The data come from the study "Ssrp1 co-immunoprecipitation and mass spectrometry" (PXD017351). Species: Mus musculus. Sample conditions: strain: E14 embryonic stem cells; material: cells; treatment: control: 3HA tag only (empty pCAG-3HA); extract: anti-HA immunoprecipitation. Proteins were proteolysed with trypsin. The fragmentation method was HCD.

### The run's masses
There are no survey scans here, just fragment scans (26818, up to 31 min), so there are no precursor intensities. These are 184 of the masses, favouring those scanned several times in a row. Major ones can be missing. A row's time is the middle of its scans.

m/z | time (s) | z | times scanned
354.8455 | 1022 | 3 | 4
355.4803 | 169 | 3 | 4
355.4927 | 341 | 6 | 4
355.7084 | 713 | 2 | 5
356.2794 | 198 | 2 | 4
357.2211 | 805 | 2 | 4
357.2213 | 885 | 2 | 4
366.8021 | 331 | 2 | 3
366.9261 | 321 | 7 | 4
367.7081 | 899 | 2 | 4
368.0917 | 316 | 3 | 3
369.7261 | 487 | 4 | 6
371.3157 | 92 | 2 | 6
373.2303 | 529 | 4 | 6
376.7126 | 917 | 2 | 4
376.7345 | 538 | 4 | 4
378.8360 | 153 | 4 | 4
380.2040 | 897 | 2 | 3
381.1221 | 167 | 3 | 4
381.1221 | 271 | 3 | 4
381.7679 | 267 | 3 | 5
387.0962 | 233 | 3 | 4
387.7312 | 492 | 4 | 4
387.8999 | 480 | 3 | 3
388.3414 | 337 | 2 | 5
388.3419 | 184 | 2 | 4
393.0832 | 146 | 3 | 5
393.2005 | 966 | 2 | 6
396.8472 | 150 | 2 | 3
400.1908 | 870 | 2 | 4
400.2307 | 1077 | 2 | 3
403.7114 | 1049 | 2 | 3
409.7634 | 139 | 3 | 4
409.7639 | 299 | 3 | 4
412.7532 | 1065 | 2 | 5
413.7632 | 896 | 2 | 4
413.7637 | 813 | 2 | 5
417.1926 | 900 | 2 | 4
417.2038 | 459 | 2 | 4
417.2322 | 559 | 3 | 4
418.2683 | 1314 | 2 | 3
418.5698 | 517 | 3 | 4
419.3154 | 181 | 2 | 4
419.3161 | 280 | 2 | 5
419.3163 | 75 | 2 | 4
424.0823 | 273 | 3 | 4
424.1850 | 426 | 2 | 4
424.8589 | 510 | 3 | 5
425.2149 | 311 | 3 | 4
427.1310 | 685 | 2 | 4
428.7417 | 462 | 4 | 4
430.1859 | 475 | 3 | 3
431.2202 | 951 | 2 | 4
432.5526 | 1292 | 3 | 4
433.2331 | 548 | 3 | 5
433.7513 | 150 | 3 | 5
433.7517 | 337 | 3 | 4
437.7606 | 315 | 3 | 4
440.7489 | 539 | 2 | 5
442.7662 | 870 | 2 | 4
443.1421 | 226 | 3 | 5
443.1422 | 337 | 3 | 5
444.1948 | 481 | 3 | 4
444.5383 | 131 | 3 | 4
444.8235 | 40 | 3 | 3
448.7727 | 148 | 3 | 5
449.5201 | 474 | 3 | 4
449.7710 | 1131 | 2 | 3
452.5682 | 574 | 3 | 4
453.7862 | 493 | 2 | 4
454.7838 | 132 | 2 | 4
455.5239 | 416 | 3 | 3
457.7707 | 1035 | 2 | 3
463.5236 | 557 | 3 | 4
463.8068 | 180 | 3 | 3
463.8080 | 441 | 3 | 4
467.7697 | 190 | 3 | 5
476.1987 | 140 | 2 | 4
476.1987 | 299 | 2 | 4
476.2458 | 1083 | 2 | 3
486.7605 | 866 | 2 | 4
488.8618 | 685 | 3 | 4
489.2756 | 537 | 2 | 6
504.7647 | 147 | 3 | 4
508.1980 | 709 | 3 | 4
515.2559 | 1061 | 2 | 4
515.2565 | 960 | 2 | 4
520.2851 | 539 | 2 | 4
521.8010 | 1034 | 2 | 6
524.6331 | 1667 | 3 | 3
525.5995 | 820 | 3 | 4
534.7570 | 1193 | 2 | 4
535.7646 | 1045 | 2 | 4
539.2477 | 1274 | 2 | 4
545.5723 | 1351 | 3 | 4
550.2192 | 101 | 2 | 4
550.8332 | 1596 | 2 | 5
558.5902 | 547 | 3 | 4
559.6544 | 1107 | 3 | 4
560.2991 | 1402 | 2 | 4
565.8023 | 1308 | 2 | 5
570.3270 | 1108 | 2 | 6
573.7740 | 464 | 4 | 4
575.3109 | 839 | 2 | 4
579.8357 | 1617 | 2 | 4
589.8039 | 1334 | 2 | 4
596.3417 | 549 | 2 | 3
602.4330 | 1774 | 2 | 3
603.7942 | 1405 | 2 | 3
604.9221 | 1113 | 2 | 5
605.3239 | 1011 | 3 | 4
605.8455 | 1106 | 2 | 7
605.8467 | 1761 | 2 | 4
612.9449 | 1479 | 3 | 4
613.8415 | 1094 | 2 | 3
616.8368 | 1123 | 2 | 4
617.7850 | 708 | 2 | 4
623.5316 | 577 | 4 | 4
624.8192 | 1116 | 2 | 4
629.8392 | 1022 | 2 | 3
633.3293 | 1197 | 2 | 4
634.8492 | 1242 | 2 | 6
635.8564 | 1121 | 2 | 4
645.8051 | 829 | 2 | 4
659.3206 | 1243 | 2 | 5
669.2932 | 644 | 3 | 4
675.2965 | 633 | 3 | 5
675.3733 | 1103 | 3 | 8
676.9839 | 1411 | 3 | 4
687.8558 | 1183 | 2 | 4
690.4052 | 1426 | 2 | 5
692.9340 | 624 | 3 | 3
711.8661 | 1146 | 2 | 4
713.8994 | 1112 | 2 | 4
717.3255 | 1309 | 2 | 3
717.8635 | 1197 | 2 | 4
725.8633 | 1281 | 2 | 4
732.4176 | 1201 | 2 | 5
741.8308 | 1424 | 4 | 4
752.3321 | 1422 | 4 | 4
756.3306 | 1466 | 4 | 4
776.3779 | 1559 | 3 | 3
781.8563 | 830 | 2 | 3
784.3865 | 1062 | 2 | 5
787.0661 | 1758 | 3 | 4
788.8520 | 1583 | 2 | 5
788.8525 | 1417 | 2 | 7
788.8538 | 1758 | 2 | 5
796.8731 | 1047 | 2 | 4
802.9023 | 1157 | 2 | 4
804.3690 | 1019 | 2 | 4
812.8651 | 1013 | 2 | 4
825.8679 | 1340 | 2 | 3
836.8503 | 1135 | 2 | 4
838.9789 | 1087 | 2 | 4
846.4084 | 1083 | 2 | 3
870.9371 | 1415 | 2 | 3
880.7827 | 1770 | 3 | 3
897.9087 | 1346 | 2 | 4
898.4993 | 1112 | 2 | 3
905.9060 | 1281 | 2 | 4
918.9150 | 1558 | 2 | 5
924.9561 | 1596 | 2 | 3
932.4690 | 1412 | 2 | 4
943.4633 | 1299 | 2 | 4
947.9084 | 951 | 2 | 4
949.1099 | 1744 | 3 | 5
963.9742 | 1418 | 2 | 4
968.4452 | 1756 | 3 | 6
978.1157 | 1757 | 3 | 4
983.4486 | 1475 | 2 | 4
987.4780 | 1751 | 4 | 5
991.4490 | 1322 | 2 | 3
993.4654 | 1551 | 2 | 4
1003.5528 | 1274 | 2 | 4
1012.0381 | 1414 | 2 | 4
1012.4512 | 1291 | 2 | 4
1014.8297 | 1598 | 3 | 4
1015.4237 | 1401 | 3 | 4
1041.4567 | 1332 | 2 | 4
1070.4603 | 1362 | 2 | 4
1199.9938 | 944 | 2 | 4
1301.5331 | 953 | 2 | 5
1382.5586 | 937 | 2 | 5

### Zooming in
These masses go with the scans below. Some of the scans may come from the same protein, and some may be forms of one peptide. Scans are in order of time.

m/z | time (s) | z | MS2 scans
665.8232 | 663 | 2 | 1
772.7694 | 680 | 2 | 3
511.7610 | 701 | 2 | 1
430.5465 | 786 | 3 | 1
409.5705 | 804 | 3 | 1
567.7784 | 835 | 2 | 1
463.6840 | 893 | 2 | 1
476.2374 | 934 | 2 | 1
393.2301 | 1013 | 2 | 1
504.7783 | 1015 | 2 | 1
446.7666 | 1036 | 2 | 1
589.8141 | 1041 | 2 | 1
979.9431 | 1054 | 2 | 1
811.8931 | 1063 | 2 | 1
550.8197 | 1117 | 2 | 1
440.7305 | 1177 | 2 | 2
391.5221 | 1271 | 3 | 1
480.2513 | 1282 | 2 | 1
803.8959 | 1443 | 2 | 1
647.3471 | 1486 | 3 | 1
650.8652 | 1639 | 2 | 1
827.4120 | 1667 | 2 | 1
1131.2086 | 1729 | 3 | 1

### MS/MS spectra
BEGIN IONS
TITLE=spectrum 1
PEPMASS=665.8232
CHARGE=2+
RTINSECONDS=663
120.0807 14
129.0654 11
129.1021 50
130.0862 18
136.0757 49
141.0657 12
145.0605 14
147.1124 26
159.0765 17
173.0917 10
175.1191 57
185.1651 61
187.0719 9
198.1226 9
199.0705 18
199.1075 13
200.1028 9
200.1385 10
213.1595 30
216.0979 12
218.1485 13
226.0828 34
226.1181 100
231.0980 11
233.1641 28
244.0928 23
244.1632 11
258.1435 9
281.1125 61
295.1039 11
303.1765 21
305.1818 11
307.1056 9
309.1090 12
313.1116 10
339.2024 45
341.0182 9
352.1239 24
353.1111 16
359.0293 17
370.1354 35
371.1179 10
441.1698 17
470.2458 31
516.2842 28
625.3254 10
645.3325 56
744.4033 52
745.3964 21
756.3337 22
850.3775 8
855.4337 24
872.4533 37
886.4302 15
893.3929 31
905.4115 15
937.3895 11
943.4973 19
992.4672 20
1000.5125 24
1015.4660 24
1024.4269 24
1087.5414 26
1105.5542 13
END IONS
Possible peptides:
* ENSGAQVENVQR, probability 0.99
Explained peaks:
175.1191,y1
216.0979,a2
226.0828,b2-18
244.0928,b2
303.1765,y2
313.1116,b3-18
370.1354,b4-18
371.1179,b4-17
441.1698,b5-18
516.2842,y4
645.3325,y5
744.4033,y6
855.4337,y7-17
872.4533,y7
943.4973,y8
1000.5125,y9
1087.5414,y10

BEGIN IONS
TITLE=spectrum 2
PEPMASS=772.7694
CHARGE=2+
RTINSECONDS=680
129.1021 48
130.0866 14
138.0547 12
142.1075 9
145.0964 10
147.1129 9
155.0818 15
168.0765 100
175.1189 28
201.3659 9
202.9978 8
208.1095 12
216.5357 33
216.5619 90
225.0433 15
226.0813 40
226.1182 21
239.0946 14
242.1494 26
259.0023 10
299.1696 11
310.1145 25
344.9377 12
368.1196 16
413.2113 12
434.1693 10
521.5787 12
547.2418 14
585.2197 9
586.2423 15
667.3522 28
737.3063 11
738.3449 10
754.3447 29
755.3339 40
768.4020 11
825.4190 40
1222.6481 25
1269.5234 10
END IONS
Possible peptides: no confident match

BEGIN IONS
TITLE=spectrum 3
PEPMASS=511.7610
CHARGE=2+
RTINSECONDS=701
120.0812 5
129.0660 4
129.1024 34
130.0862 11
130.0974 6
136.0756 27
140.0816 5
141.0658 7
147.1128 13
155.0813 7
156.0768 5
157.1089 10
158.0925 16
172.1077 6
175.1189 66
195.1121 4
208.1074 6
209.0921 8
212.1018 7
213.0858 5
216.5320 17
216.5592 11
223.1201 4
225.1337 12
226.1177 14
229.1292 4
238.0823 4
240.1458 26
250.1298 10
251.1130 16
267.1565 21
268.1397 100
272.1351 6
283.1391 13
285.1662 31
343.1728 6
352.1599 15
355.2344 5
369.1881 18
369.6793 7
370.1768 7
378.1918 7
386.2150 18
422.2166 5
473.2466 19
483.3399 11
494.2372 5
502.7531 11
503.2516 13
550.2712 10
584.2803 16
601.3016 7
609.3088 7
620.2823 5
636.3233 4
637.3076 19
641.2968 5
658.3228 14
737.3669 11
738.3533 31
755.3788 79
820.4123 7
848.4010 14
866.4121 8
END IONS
Possible peptides:
* RQTSMFPR, probability 0.90
Explained peaks:
120.0812,immonium F
157.1089,y1-18
158.0925,y1-17
175.1189,y1
267.1565,b2-18
268.1397,b2-17
285.1662,b2
369.1881,b3-17
369.6793,y6^2
386.2150,b3
473.2466,b4
502.7531,parent-18^2
503.2516,parent-17^2
550.2712,y4
620.2823,y5-17
637.3076,y5
738.3533,y6
820.4123,a7
848.4010,b7
866.4121,y7

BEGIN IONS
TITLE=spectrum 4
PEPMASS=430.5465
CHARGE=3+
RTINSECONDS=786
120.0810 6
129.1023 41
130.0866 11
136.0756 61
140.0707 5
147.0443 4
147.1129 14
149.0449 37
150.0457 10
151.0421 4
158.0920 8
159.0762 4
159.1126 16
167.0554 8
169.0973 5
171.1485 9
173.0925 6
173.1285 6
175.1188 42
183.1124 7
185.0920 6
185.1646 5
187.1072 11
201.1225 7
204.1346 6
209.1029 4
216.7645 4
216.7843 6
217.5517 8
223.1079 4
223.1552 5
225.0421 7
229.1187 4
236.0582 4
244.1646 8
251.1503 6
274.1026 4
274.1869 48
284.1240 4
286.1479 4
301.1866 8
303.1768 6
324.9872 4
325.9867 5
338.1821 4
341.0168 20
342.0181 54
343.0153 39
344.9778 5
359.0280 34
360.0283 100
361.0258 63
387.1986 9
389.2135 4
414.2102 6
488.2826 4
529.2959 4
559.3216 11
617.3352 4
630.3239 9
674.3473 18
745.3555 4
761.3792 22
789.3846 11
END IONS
Possible peptides:
* YSLHGDSVQQR, probability 0.90
Explained peaks:
136.0756,immonium Y
158.0920,y1-17
175.1188,y1
223.1079,a2
286.1479,y2-17
303.1768,y2
414.2102,y3-17
617.3352,y5
789.3846,y7

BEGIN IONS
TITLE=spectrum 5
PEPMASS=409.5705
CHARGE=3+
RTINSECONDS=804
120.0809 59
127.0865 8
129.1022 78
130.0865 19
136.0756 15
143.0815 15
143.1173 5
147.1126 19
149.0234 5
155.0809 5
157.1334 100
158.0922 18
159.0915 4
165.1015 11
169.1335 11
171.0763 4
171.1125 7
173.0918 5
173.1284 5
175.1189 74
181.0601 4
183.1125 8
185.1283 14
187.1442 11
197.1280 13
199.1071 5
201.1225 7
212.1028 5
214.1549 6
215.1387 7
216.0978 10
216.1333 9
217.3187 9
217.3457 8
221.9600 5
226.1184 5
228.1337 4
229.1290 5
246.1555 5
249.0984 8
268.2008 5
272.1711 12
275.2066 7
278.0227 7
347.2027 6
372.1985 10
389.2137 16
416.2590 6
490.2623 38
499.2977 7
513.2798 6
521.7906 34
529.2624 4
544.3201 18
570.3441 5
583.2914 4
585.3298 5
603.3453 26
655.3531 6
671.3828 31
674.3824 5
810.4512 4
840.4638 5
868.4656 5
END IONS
Possible peptides:
* AISQRPNLTAR, probability 0.99
Explained peaks:
157.1334,a2
158.0922,y1-17
165.1015,y3-18^2
175.1189,y1
185.1283,b2
229.1290,y2-17
246.1555,y2
347.2027,y3
372.1985,int(SQR)
513.2798,y9-17^2
521.7906,y9^2
671.3828,y6
810.4512,y7-17

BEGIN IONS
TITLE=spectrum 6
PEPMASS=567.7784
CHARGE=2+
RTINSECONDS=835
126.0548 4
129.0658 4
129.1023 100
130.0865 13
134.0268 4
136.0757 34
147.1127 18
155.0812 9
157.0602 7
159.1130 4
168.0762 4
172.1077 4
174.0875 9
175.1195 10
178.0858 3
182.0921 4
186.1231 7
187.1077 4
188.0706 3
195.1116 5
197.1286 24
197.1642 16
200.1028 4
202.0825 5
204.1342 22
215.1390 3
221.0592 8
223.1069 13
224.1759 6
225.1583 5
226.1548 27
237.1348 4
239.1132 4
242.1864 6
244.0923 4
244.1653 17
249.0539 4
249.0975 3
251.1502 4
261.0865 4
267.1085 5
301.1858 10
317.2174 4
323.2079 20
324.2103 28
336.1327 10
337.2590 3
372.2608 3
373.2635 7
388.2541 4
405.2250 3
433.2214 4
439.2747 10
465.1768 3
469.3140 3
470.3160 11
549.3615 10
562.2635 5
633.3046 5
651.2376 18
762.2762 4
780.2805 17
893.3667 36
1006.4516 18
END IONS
Possible peptides:
* KLLEGEEC[+58.0055]R, probability 0.90
Explained peaks:
175.1195,y1
224.1759,b2-18
225.1583,b2-17
242.1864,b2
336.1327,y2
337.2590,b3-18
465.1768,y3
651.2376,y5
762.2762,y6-18
780.2805,y6
893.3667,y7
1006.4516,y8

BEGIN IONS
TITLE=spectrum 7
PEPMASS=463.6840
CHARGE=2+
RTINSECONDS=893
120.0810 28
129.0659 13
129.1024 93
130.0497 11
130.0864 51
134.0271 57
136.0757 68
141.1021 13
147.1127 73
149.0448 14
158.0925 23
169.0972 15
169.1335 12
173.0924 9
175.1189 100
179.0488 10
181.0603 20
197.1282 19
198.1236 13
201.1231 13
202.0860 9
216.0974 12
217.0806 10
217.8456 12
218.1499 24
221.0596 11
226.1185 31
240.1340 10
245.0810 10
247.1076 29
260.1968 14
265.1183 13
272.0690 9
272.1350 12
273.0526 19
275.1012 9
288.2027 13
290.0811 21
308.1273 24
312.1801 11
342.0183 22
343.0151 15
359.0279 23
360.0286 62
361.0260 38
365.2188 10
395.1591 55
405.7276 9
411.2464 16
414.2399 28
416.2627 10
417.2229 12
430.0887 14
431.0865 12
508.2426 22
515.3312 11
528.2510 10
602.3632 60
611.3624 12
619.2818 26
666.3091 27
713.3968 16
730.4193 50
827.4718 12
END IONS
Possible peptides:
* [+42.0106]-SC[+58.0055]QISC[+58.0055]K, probability 0.90
Explained peaks:
129.1024,y1-18
130.0497,b1
130.0864,y1-17
147.1127,y1
273.0526,b2-18
308.1273,y2
395.1591,y3
508.2426,y4

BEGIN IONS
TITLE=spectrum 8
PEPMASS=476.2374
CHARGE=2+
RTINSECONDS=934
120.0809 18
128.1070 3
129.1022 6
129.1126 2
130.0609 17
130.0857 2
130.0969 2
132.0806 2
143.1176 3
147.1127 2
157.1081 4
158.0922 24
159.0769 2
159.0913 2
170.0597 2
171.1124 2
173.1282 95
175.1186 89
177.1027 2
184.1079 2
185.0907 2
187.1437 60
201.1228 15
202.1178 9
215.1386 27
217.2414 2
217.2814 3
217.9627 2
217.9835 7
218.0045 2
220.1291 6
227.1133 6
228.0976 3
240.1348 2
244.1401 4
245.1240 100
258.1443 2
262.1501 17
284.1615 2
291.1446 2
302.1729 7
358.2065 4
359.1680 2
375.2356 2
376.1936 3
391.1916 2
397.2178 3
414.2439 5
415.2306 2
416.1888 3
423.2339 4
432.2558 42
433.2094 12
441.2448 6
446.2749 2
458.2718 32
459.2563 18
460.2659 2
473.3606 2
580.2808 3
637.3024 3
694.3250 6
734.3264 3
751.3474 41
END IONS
Possible peptides: no confident match

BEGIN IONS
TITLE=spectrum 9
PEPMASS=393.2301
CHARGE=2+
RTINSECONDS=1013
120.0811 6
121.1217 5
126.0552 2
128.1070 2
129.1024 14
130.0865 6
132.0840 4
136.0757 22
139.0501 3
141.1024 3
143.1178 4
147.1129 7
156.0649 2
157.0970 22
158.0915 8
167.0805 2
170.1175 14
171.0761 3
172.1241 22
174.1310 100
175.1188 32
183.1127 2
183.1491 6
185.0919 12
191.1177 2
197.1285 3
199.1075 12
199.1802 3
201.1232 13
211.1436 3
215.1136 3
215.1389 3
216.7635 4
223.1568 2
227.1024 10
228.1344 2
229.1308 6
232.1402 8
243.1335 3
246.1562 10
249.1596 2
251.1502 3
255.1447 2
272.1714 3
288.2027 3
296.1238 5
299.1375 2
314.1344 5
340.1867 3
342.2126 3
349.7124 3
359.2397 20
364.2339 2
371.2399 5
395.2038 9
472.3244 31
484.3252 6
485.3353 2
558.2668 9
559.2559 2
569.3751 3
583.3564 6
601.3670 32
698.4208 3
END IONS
Possible peptides:
* SPELLAR, probability 0.99
Explained peaks:
157.0970,a2
158.0915,y1-17
167.0805,b2-18
175.1188,y1
185.0919,b2
229.1308,y2-17
246.1562,y2
296.1238,b3-18
314.1344,b3
340.1867,int(PEL)
342.2126,y3-17
349.7124,y6^2
359.2397,y3
472.3244,y4
583.3564,y5-18
601.3670,y5
698.4208,y6

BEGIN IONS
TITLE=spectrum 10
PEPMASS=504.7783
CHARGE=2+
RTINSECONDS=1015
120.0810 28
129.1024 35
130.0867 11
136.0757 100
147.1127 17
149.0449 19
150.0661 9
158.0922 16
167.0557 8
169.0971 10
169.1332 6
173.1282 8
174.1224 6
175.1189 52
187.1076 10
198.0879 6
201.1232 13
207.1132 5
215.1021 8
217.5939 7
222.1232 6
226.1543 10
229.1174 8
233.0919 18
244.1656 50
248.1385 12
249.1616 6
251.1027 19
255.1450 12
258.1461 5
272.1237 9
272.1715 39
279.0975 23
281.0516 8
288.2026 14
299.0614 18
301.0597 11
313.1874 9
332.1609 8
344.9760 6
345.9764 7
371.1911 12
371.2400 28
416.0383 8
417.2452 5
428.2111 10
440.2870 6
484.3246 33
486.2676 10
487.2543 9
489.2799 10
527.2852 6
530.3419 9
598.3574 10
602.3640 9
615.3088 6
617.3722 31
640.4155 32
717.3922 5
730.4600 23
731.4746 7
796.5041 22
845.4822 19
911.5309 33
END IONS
Possible peptides:
* YDLSNLRK, probability 0.99
Explained peaks:
129.1024,y1-18
130.0867,y1-17
136.0757,immonium Y
147.1127,y1
251.1027,a2
279.0975,b2
530.3419,y4
617.3722,y5
730.4600,y6
845.4822,y7

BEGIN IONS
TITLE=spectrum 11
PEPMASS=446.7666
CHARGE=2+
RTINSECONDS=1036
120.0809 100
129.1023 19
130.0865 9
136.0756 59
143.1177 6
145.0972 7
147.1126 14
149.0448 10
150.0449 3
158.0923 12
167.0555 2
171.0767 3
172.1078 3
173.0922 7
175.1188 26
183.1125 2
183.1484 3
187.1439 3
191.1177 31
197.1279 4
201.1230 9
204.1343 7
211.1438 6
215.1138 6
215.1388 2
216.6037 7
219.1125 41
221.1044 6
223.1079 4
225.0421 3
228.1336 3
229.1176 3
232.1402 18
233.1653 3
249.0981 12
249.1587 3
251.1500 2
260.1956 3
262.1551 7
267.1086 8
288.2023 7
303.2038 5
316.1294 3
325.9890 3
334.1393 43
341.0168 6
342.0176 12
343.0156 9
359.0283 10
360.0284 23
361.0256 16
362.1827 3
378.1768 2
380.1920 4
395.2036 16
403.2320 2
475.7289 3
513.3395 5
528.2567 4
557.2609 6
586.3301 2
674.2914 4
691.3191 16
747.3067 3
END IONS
Possible peptides:
* EHLPLVGK, probability 0.90
Explained peaks:
129.1023,y1-18
130.0865,y1-17
147.1126,y1
204.1343,y2
249.0981,b2-18
267.1086,b2
303.2038,y3
362.1827,b3-18
380.1920,b3
513.3395,y5

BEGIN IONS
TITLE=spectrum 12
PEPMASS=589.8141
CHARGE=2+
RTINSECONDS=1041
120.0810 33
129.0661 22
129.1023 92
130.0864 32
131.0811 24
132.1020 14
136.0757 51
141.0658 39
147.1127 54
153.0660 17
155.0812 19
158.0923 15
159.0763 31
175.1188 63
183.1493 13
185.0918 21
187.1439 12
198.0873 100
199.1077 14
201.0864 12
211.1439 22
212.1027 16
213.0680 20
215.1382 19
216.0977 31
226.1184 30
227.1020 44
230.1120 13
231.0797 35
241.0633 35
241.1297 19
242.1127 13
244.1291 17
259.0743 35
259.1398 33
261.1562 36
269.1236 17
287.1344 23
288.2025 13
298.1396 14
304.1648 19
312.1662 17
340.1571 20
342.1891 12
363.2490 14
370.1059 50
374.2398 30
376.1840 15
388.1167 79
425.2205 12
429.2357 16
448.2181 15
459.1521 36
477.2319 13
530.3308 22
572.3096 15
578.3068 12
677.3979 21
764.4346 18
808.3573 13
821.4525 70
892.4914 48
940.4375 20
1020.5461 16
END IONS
Possible peptides:
* GTGAAGSFK[+27.9949]LNK, probability 0.90
Explained peaks:
120.0810,immonium F
129.1023,y1-18
130.0864,y1-17
131.0811,a2
141.0658,b2-18
147.1127,y1
159.0763,b2
198.0873,b3-18
212.1027,int(TGA-18)
216.0977,b3
230.1120,int(TGA)
244.1291,y2-17
259.1398,a4
261.1562,y2
269.1236,b4-18
287.1344,b4
374.2398,y3
448.2181,int(GSFK[+27.9949])
530.3308,y4
677.3979,y5
764.4346,y6
821.4525,y7
892.4914,y8
1020.5461,y10

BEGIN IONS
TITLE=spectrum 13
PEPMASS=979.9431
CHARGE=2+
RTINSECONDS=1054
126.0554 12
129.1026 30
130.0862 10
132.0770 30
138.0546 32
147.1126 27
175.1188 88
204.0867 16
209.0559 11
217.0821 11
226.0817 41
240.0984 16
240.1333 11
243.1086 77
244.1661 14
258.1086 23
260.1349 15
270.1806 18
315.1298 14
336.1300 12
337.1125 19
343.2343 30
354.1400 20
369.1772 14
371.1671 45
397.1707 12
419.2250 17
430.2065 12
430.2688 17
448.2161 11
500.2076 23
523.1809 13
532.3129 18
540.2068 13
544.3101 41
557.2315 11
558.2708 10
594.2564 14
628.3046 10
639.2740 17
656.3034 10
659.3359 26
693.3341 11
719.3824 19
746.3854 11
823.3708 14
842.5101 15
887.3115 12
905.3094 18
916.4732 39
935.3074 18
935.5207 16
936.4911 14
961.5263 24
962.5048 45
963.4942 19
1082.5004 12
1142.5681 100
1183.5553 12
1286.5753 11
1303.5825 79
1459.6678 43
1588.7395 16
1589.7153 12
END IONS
Possible peptides:
* NQQEGVC[+58.0055]PEGSIDNSPVK, probability 0.90
Explained peaks:
129.1026,y1-18
130.0862,y1-17
147.1126,y1
226.0817,b2-17
240.0984,int(QE-18)
243.1086,b2
258.1086,int(QE)
315.1298,int(QEG)
343.2343,y3
354.1400,b3-17
371.1671,b3
430.2688,y4
500.2076,b4
540.2068,b5-17
544.3101,y5
557.2315,b5
628.3046,a6
639.2740,b6-17
656.3034,b6
659.3359,y6
916.4732,y9
1142.5681,y11
1303.5825,y12
1459.6678,y14

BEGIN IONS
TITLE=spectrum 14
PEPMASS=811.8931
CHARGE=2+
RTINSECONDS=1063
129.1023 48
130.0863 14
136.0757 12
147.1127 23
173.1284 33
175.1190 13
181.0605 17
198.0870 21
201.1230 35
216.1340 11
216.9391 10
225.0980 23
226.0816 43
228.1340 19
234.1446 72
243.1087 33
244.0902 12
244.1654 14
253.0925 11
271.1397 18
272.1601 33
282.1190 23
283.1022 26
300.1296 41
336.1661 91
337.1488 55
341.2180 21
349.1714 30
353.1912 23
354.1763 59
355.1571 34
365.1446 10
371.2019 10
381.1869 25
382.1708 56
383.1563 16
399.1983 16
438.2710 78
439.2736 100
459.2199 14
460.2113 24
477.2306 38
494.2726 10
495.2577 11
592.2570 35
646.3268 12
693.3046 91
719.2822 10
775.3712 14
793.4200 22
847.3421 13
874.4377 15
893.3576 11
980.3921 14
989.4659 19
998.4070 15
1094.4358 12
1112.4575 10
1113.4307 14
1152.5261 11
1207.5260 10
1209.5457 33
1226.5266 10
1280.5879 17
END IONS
Possible peptides:
* SLAAAGYDVEK[+27.9949]NNSR, probability 0.75
* something unlisted, probability 0.25
Explained peaks:
136.0757,immonium Y
173.1284,a2
175.1190,y1
201.1230,b2
244.1654,a3
272.1601,b3
646.3268,y5
775.3712,y6
874.4377,y7
989.4659,y8
1152.5261,y9
1209.5457,y10
1280.5879,y11

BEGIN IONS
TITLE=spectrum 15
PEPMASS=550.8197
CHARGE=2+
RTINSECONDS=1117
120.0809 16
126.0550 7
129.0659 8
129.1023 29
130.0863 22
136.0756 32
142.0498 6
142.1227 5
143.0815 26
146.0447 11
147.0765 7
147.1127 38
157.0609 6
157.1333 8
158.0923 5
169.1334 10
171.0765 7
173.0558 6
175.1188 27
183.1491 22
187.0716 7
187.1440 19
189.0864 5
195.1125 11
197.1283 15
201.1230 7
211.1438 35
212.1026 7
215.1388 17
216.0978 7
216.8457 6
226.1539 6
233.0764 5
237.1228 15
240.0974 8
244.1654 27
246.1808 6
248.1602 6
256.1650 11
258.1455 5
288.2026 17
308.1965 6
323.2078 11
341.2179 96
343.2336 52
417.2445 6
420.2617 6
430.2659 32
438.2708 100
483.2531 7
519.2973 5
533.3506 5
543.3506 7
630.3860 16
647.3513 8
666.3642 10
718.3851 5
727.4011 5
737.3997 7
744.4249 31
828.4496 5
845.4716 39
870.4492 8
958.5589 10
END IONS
Possible peptides:
* AALTNSLSPVK, probability 0.99
Explained peaks:
129.1023,y1-18
130.0863,y1-17
143.0815,b2
147.1127,y1
246.1808,y2
256.1650,b3
343.2336,y3
430.2659,y4
543.3506,y5
630.3860,y6
727.4011,y7-17
744.4249,y7
828.4496,y8-17
845.4716,y8
958.5589,y9

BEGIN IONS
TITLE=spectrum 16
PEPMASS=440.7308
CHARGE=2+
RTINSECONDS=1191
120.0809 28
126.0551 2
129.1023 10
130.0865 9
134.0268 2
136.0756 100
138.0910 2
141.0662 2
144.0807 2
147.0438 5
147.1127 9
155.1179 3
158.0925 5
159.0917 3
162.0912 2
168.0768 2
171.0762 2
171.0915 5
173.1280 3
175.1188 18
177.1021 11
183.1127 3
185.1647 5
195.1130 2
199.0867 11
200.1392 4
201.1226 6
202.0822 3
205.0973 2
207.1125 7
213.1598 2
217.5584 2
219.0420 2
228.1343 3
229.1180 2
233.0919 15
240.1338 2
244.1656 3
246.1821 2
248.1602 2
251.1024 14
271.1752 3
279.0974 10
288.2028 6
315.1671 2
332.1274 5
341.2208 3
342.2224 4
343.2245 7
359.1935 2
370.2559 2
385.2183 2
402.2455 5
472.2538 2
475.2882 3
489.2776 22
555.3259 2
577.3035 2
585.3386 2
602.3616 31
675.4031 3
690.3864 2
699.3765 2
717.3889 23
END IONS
Against scan 10, this peptide measures about 128.10 Da lighter. The peaks in common include that scan's b2. Shifted by that mass: scan 10's y4 to 402.2455 (y3 here), y5 to 489.2776 (y4 here), y6 to 602.3616 (y5 here), y7 to 717.3889 (y6 here).
Possible peptides:
* YDLSNLR, probability 0.99
Explained peaks:
136.0756,immonium Y
158.0925,y1-17
173.1280,int(LS-28)
175.1188,y1
183.1127,int(LS-18)
200.1392,int(NL-28)
201.1226,int(LS)
202.0822,int(SN)
228.1343,int(NL)
229.1180,int(DL)
251.1024,a2
271.1752,y2-17
279.0974,b2
288.2028,y2
315.1671,int(LSN)
359.1935,y6^2
385.2183,y3-17
402.2455,y3
472.2538,y4-17
489.2776,y4
585.3386,y5-17
602.3616,y5
699.3765,y6-18
717.3889,y6

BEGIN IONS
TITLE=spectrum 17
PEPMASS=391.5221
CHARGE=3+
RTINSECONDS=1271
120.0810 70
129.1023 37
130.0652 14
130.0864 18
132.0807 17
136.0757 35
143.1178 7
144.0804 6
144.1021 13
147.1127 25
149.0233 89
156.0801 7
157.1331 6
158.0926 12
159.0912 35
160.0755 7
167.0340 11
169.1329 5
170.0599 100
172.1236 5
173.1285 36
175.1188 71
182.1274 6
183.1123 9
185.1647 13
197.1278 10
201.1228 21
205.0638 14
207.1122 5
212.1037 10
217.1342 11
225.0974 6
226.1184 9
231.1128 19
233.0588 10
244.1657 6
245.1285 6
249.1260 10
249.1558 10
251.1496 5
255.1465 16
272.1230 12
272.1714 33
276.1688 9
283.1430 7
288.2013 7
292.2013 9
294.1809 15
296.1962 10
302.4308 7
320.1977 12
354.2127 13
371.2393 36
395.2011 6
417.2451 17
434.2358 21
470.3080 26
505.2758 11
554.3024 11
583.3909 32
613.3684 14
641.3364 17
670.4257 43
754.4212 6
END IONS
Possible peptides:
* WC[+58.0055]ALSHLER, probability 0.90
Explained peaks:
158.0926,y1-17
159.0912,immonium W
175.1188,y1
417.2451,y3
554.3024,y4
641.3364,y5
754.4212,y6

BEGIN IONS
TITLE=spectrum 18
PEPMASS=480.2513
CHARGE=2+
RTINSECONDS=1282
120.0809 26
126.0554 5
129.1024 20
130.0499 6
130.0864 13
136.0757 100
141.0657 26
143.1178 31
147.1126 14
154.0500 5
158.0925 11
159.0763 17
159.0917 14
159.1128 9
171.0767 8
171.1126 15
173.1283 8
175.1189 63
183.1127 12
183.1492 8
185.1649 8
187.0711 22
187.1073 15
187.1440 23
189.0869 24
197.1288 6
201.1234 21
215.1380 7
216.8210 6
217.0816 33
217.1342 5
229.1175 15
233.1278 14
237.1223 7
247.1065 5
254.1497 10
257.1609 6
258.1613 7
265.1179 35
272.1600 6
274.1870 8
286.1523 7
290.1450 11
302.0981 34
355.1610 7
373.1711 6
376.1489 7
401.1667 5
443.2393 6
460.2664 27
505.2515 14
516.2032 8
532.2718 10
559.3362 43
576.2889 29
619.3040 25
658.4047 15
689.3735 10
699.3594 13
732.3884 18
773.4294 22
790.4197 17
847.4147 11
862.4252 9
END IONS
Possible peptides:
* ADDVVWVR, probability 0.99
Explained peaks:
158.0925,y1-17
159.0763,a2
159.0917,immonium W
175.1189,y1
187.0711,b2
257.1609,y2-17
274.1870,y2
302.0981,b3
373.1711,a4
401.1667,b4
443.2393,y3-17
460.2664,y3
559.3362,y4
658.4047,y5
773.4294,y6

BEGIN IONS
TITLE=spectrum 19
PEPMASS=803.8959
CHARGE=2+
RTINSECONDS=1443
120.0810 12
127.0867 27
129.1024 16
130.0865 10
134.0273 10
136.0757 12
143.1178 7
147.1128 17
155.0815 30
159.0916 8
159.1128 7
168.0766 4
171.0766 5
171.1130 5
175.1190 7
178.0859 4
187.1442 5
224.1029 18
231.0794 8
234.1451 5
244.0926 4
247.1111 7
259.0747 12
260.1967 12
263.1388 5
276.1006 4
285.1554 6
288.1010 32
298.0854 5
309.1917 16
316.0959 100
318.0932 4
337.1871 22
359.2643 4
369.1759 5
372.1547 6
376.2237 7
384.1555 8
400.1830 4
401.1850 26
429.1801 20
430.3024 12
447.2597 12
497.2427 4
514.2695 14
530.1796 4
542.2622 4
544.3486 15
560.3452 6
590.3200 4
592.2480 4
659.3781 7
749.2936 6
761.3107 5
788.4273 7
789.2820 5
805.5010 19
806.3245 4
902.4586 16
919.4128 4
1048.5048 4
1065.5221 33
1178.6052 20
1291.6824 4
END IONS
Possible peptides:
* GPC[+58.0055]IIYNEDNGIIK, probability 0.90
Explained peaks:
127.0867,a2
129.1024,y1-18
130.0865,y1-17
136.0757,immonium Y
143.1178,int(GI-28)
147.1128,y1
155.0815,b2
171.1130,int(GI)
231.0794,int(PC[+58.0055]-28)
244.0926,int(NE)
259.0747,int(PC[+58.0055])
260.1967,y2
285.1554,int(NGI)
288.1010,a3
298.0854,b3-18
316.0959,b3
400.1830,int(DNGI)
401.1850,a4
429.1801,b4
430.3024,y4
514.2695,a5
542.2622,b5
544.3486,y5
659.3781,y6
902.4586,y8
1065.5221,y9
1178.6052,y10
1291.6824,y11

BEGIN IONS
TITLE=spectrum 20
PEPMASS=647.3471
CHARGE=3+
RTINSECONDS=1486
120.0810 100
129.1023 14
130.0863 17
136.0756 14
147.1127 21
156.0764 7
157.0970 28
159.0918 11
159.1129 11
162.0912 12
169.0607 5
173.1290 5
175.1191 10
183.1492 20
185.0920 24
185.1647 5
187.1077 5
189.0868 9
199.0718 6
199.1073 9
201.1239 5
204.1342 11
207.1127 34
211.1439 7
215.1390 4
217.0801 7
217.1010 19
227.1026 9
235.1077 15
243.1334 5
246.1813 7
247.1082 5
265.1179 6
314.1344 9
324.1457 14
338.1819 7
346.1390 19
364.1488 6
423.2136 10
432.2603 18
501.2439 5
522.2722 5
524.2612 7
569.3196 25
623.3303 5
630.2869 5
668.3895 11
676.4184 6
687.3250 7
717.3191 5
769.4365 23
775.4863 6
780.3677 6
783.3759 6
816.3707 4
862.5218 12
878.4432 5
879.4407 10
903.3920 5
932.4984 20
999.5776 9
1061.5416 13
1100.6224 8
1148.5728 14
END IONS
Possible peptides:
* SPEPISTQTHSVQILFR, probability 0.99
Explained peaks:
120.0810,immonium F
157.0970,a2
175.1191,y1
185.0920,b2
314.1344,b3
676.4184,y5
775.4863,y6
862.5218,y7
999.5776,y8
1100.6224,y9

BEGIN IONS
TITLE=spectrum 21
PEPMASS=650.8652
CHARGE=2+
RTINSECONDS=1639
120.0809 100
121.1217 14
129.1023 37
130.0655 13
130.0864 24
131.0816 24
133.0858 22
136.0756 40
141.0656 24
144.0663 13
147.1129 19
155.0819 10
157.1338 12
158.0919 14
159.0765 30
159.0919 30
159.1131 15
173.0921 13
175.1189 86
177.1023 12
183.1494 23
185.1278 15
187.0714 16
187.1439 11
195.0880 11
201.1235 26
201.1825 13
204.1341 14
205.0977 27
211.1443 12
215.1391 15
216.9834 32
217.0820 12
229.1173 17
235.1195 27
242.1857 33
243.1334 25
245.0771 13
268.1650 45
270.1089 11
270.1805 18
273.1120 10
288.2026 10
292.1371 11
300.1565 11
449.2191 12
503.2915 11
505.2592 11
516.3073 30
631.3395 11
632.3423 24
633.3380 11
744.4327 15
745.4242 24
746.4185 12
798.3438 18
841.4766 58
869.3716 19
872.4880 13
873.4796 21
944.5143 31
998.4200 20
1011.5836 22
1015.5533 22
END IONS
Possible peptides:
* ATLAAQIENLTR, probability 0.99
Explained peaks:
155.0819,b2-18
158.0919,y1-17
173.0921,b2
175.1189,y1
268.1650,b3-18
503.2915,y4
632.3423,y5
745.4242,y6
873.4796,y7
944.5143,y8
1015.5533,y9

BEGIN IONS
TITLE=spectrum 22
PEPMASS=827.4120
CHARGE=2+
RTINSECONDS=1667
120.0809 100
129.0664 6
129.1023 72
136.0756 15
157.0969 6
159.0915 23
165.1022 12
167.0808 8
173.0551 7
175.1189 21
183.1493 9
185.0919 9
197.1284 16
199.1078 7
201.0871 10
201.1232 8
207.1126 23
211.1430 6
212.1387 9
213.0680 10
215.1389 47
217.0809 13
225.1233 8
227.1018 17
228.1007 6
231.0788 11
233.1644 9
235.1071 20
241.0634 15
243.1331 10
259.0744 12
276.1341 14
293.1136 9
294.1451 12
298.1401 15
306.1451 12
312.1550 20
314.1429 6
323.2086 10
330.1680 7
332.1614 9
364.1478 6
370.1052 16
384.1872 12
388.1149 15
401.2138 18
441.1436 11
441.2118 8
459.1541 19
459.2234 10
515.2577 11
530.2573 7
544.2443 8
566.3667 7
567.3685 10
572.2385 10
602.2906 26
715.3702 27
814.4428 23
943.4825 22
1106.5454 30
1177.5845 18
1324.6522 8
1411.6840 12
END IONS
Possible peptides: no reliable match

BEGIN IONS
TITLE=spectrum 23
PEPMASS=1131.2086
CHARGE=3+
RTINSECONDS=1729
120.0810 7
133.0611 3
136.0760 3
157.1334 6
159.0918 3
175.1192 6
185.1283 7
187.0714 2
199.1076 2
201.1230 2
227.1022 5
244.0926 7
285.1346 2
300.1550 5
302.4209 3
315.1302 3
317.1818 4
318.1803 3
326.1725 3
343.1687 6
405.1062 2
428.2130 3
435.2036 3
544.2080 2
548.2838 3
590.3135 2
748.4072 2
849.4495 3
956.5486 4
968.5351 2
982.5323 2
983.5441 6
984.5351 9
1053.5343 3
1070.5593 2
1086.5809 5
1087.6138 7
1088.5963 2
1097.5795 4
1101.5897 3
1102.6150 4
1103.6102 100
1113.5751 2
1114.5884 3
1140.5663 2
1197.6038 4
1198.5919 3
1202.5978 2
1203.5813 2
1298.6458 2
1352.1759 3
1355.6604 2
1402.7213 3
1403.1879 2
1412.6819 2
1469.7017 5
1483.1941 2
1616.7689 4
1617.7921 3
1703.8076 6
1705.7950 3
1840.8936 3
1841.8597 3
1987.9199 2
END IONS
Possible peptides:
* LADQC[+58.0055]TGLQGFLVFHSFGGGTGSGFTSLLMER, probability 0.90
Explained peaks:
120.0810,immonium F
157.1334,a2
175.1192,y1
185.1283,b2
300.1550,b3
315.1302,int(ADQ)
318.1803,int(GFL)
405.1062,int(DQC[+58.0055])
428.2130,b4
435.2036,y3
548.2838,y4
748.4072,y6
849.4495,y7
1053.5343,y9
1140.5663,y10
1197.6038,y11
1202.5978,y23^2
1298.6458,y12
1355.6604,y13
1412.6819,y14
1469.7017,y15
1616.7689,y16
1703.8076,y17
1840.8936,y18
1987.9199,y19

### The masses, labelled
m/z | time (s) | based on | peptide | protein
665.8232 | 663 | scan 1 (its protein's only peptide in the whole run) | ENSGAQVENVQR | Cep83 (rests on one peptide)
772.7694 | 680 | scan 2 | no label | -
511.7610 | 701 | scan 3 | RQTSMFPR | Dars1
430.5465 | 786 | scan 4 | YSLHGDSVQQR | Cep128
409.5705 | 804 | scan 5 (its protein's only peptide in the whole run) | AISQRPNLTAR | Ckap2l (rests on one peptide)
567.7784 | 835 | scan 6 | KLLEGEEC[+58.0055]R | KRT2 of Homo sapiens (or a close relative), a contaminant
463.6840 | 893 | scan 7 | [+42.0106]-SC[+58.0055]QISC[+58.0055]K | KRT2 of Homo sapiens (or a close relative), a contaminant
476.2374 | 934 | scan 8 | no label | -
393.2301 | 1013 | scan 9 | SPELLAR | Cul1
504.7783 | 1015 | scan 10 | YDLSNLRK | Fbxo15
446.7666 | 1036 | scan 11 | EHLPLVGK | Fbxo15
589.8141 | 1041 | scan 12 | GTGAAGSFK[+27.9949]LNK | H1-1
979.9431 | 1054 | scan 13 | NQQEGVC[+58.0055]PEGSIDNSPVK | Tf
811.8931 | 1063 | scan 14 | SLAAAGYDVEK[+27.9949]NNSR (uncertain) | H1-1, if the peptide is right
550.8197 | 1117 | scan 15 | AALTNSLSPVK | Fbxo15
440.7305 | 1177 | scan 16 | YDLSNLR | Fbxo15
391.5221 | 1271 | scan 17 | WC[+58.0055]ALSHLER | Tf
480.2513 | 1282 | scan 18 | ADDVVWVR | Dars1
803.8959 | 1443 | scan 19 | GPC[+58.0055]IIYNEDNGIIK | Rpl4
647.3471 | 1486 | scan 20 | SPEPISTQTHSVQILFR | Masp1 (or a close relative)
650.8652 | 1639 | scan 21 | ATLAAQIENLTR | Cep128
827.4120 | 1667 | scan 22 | no label | -
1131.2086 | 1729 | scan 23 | LADQC[+58.0055]TGLQGFLVFHSFGGGTGSGFTSLLMER | Tuba1a (or a close relative)

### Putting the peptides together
- Scans 3 and 18: 2 peptides of Aspartate--tRNA ligase, cytoplasmic (Dars1, Q922B2). These scans cover residues 56-63 and 487-494 of its 501 residues.
- Scans 4 and 21: 2 peptides of Centrosomal protein of 128 kDa (Cep128, Q8BI22). These scans cover residues 395-406 and 1001-1011 of its 1102 residues.
- Scans 6 and 7: 2 peptides of Keratin, type II cytoskeletal 2 epidermal (KRT2, P35908, Homo sapiens), a common contaminant. These scans cover residues 2-8 and 482-490 of its 639 residues. 1 of the peptides could also come from a close relative.
- Scans 10, 11, 15 and 16: 4 peptides of F-box only protein 15 (Fbxo15, Q9QZN0). These scans cover residues 92-102, 196-203 and 327-334 of its 433 residues.
- Scans 13 and 17: 2 peptides of Serotransferrin (Tf, Q921I1). These scans cover residues 344-370 of its 697 residues.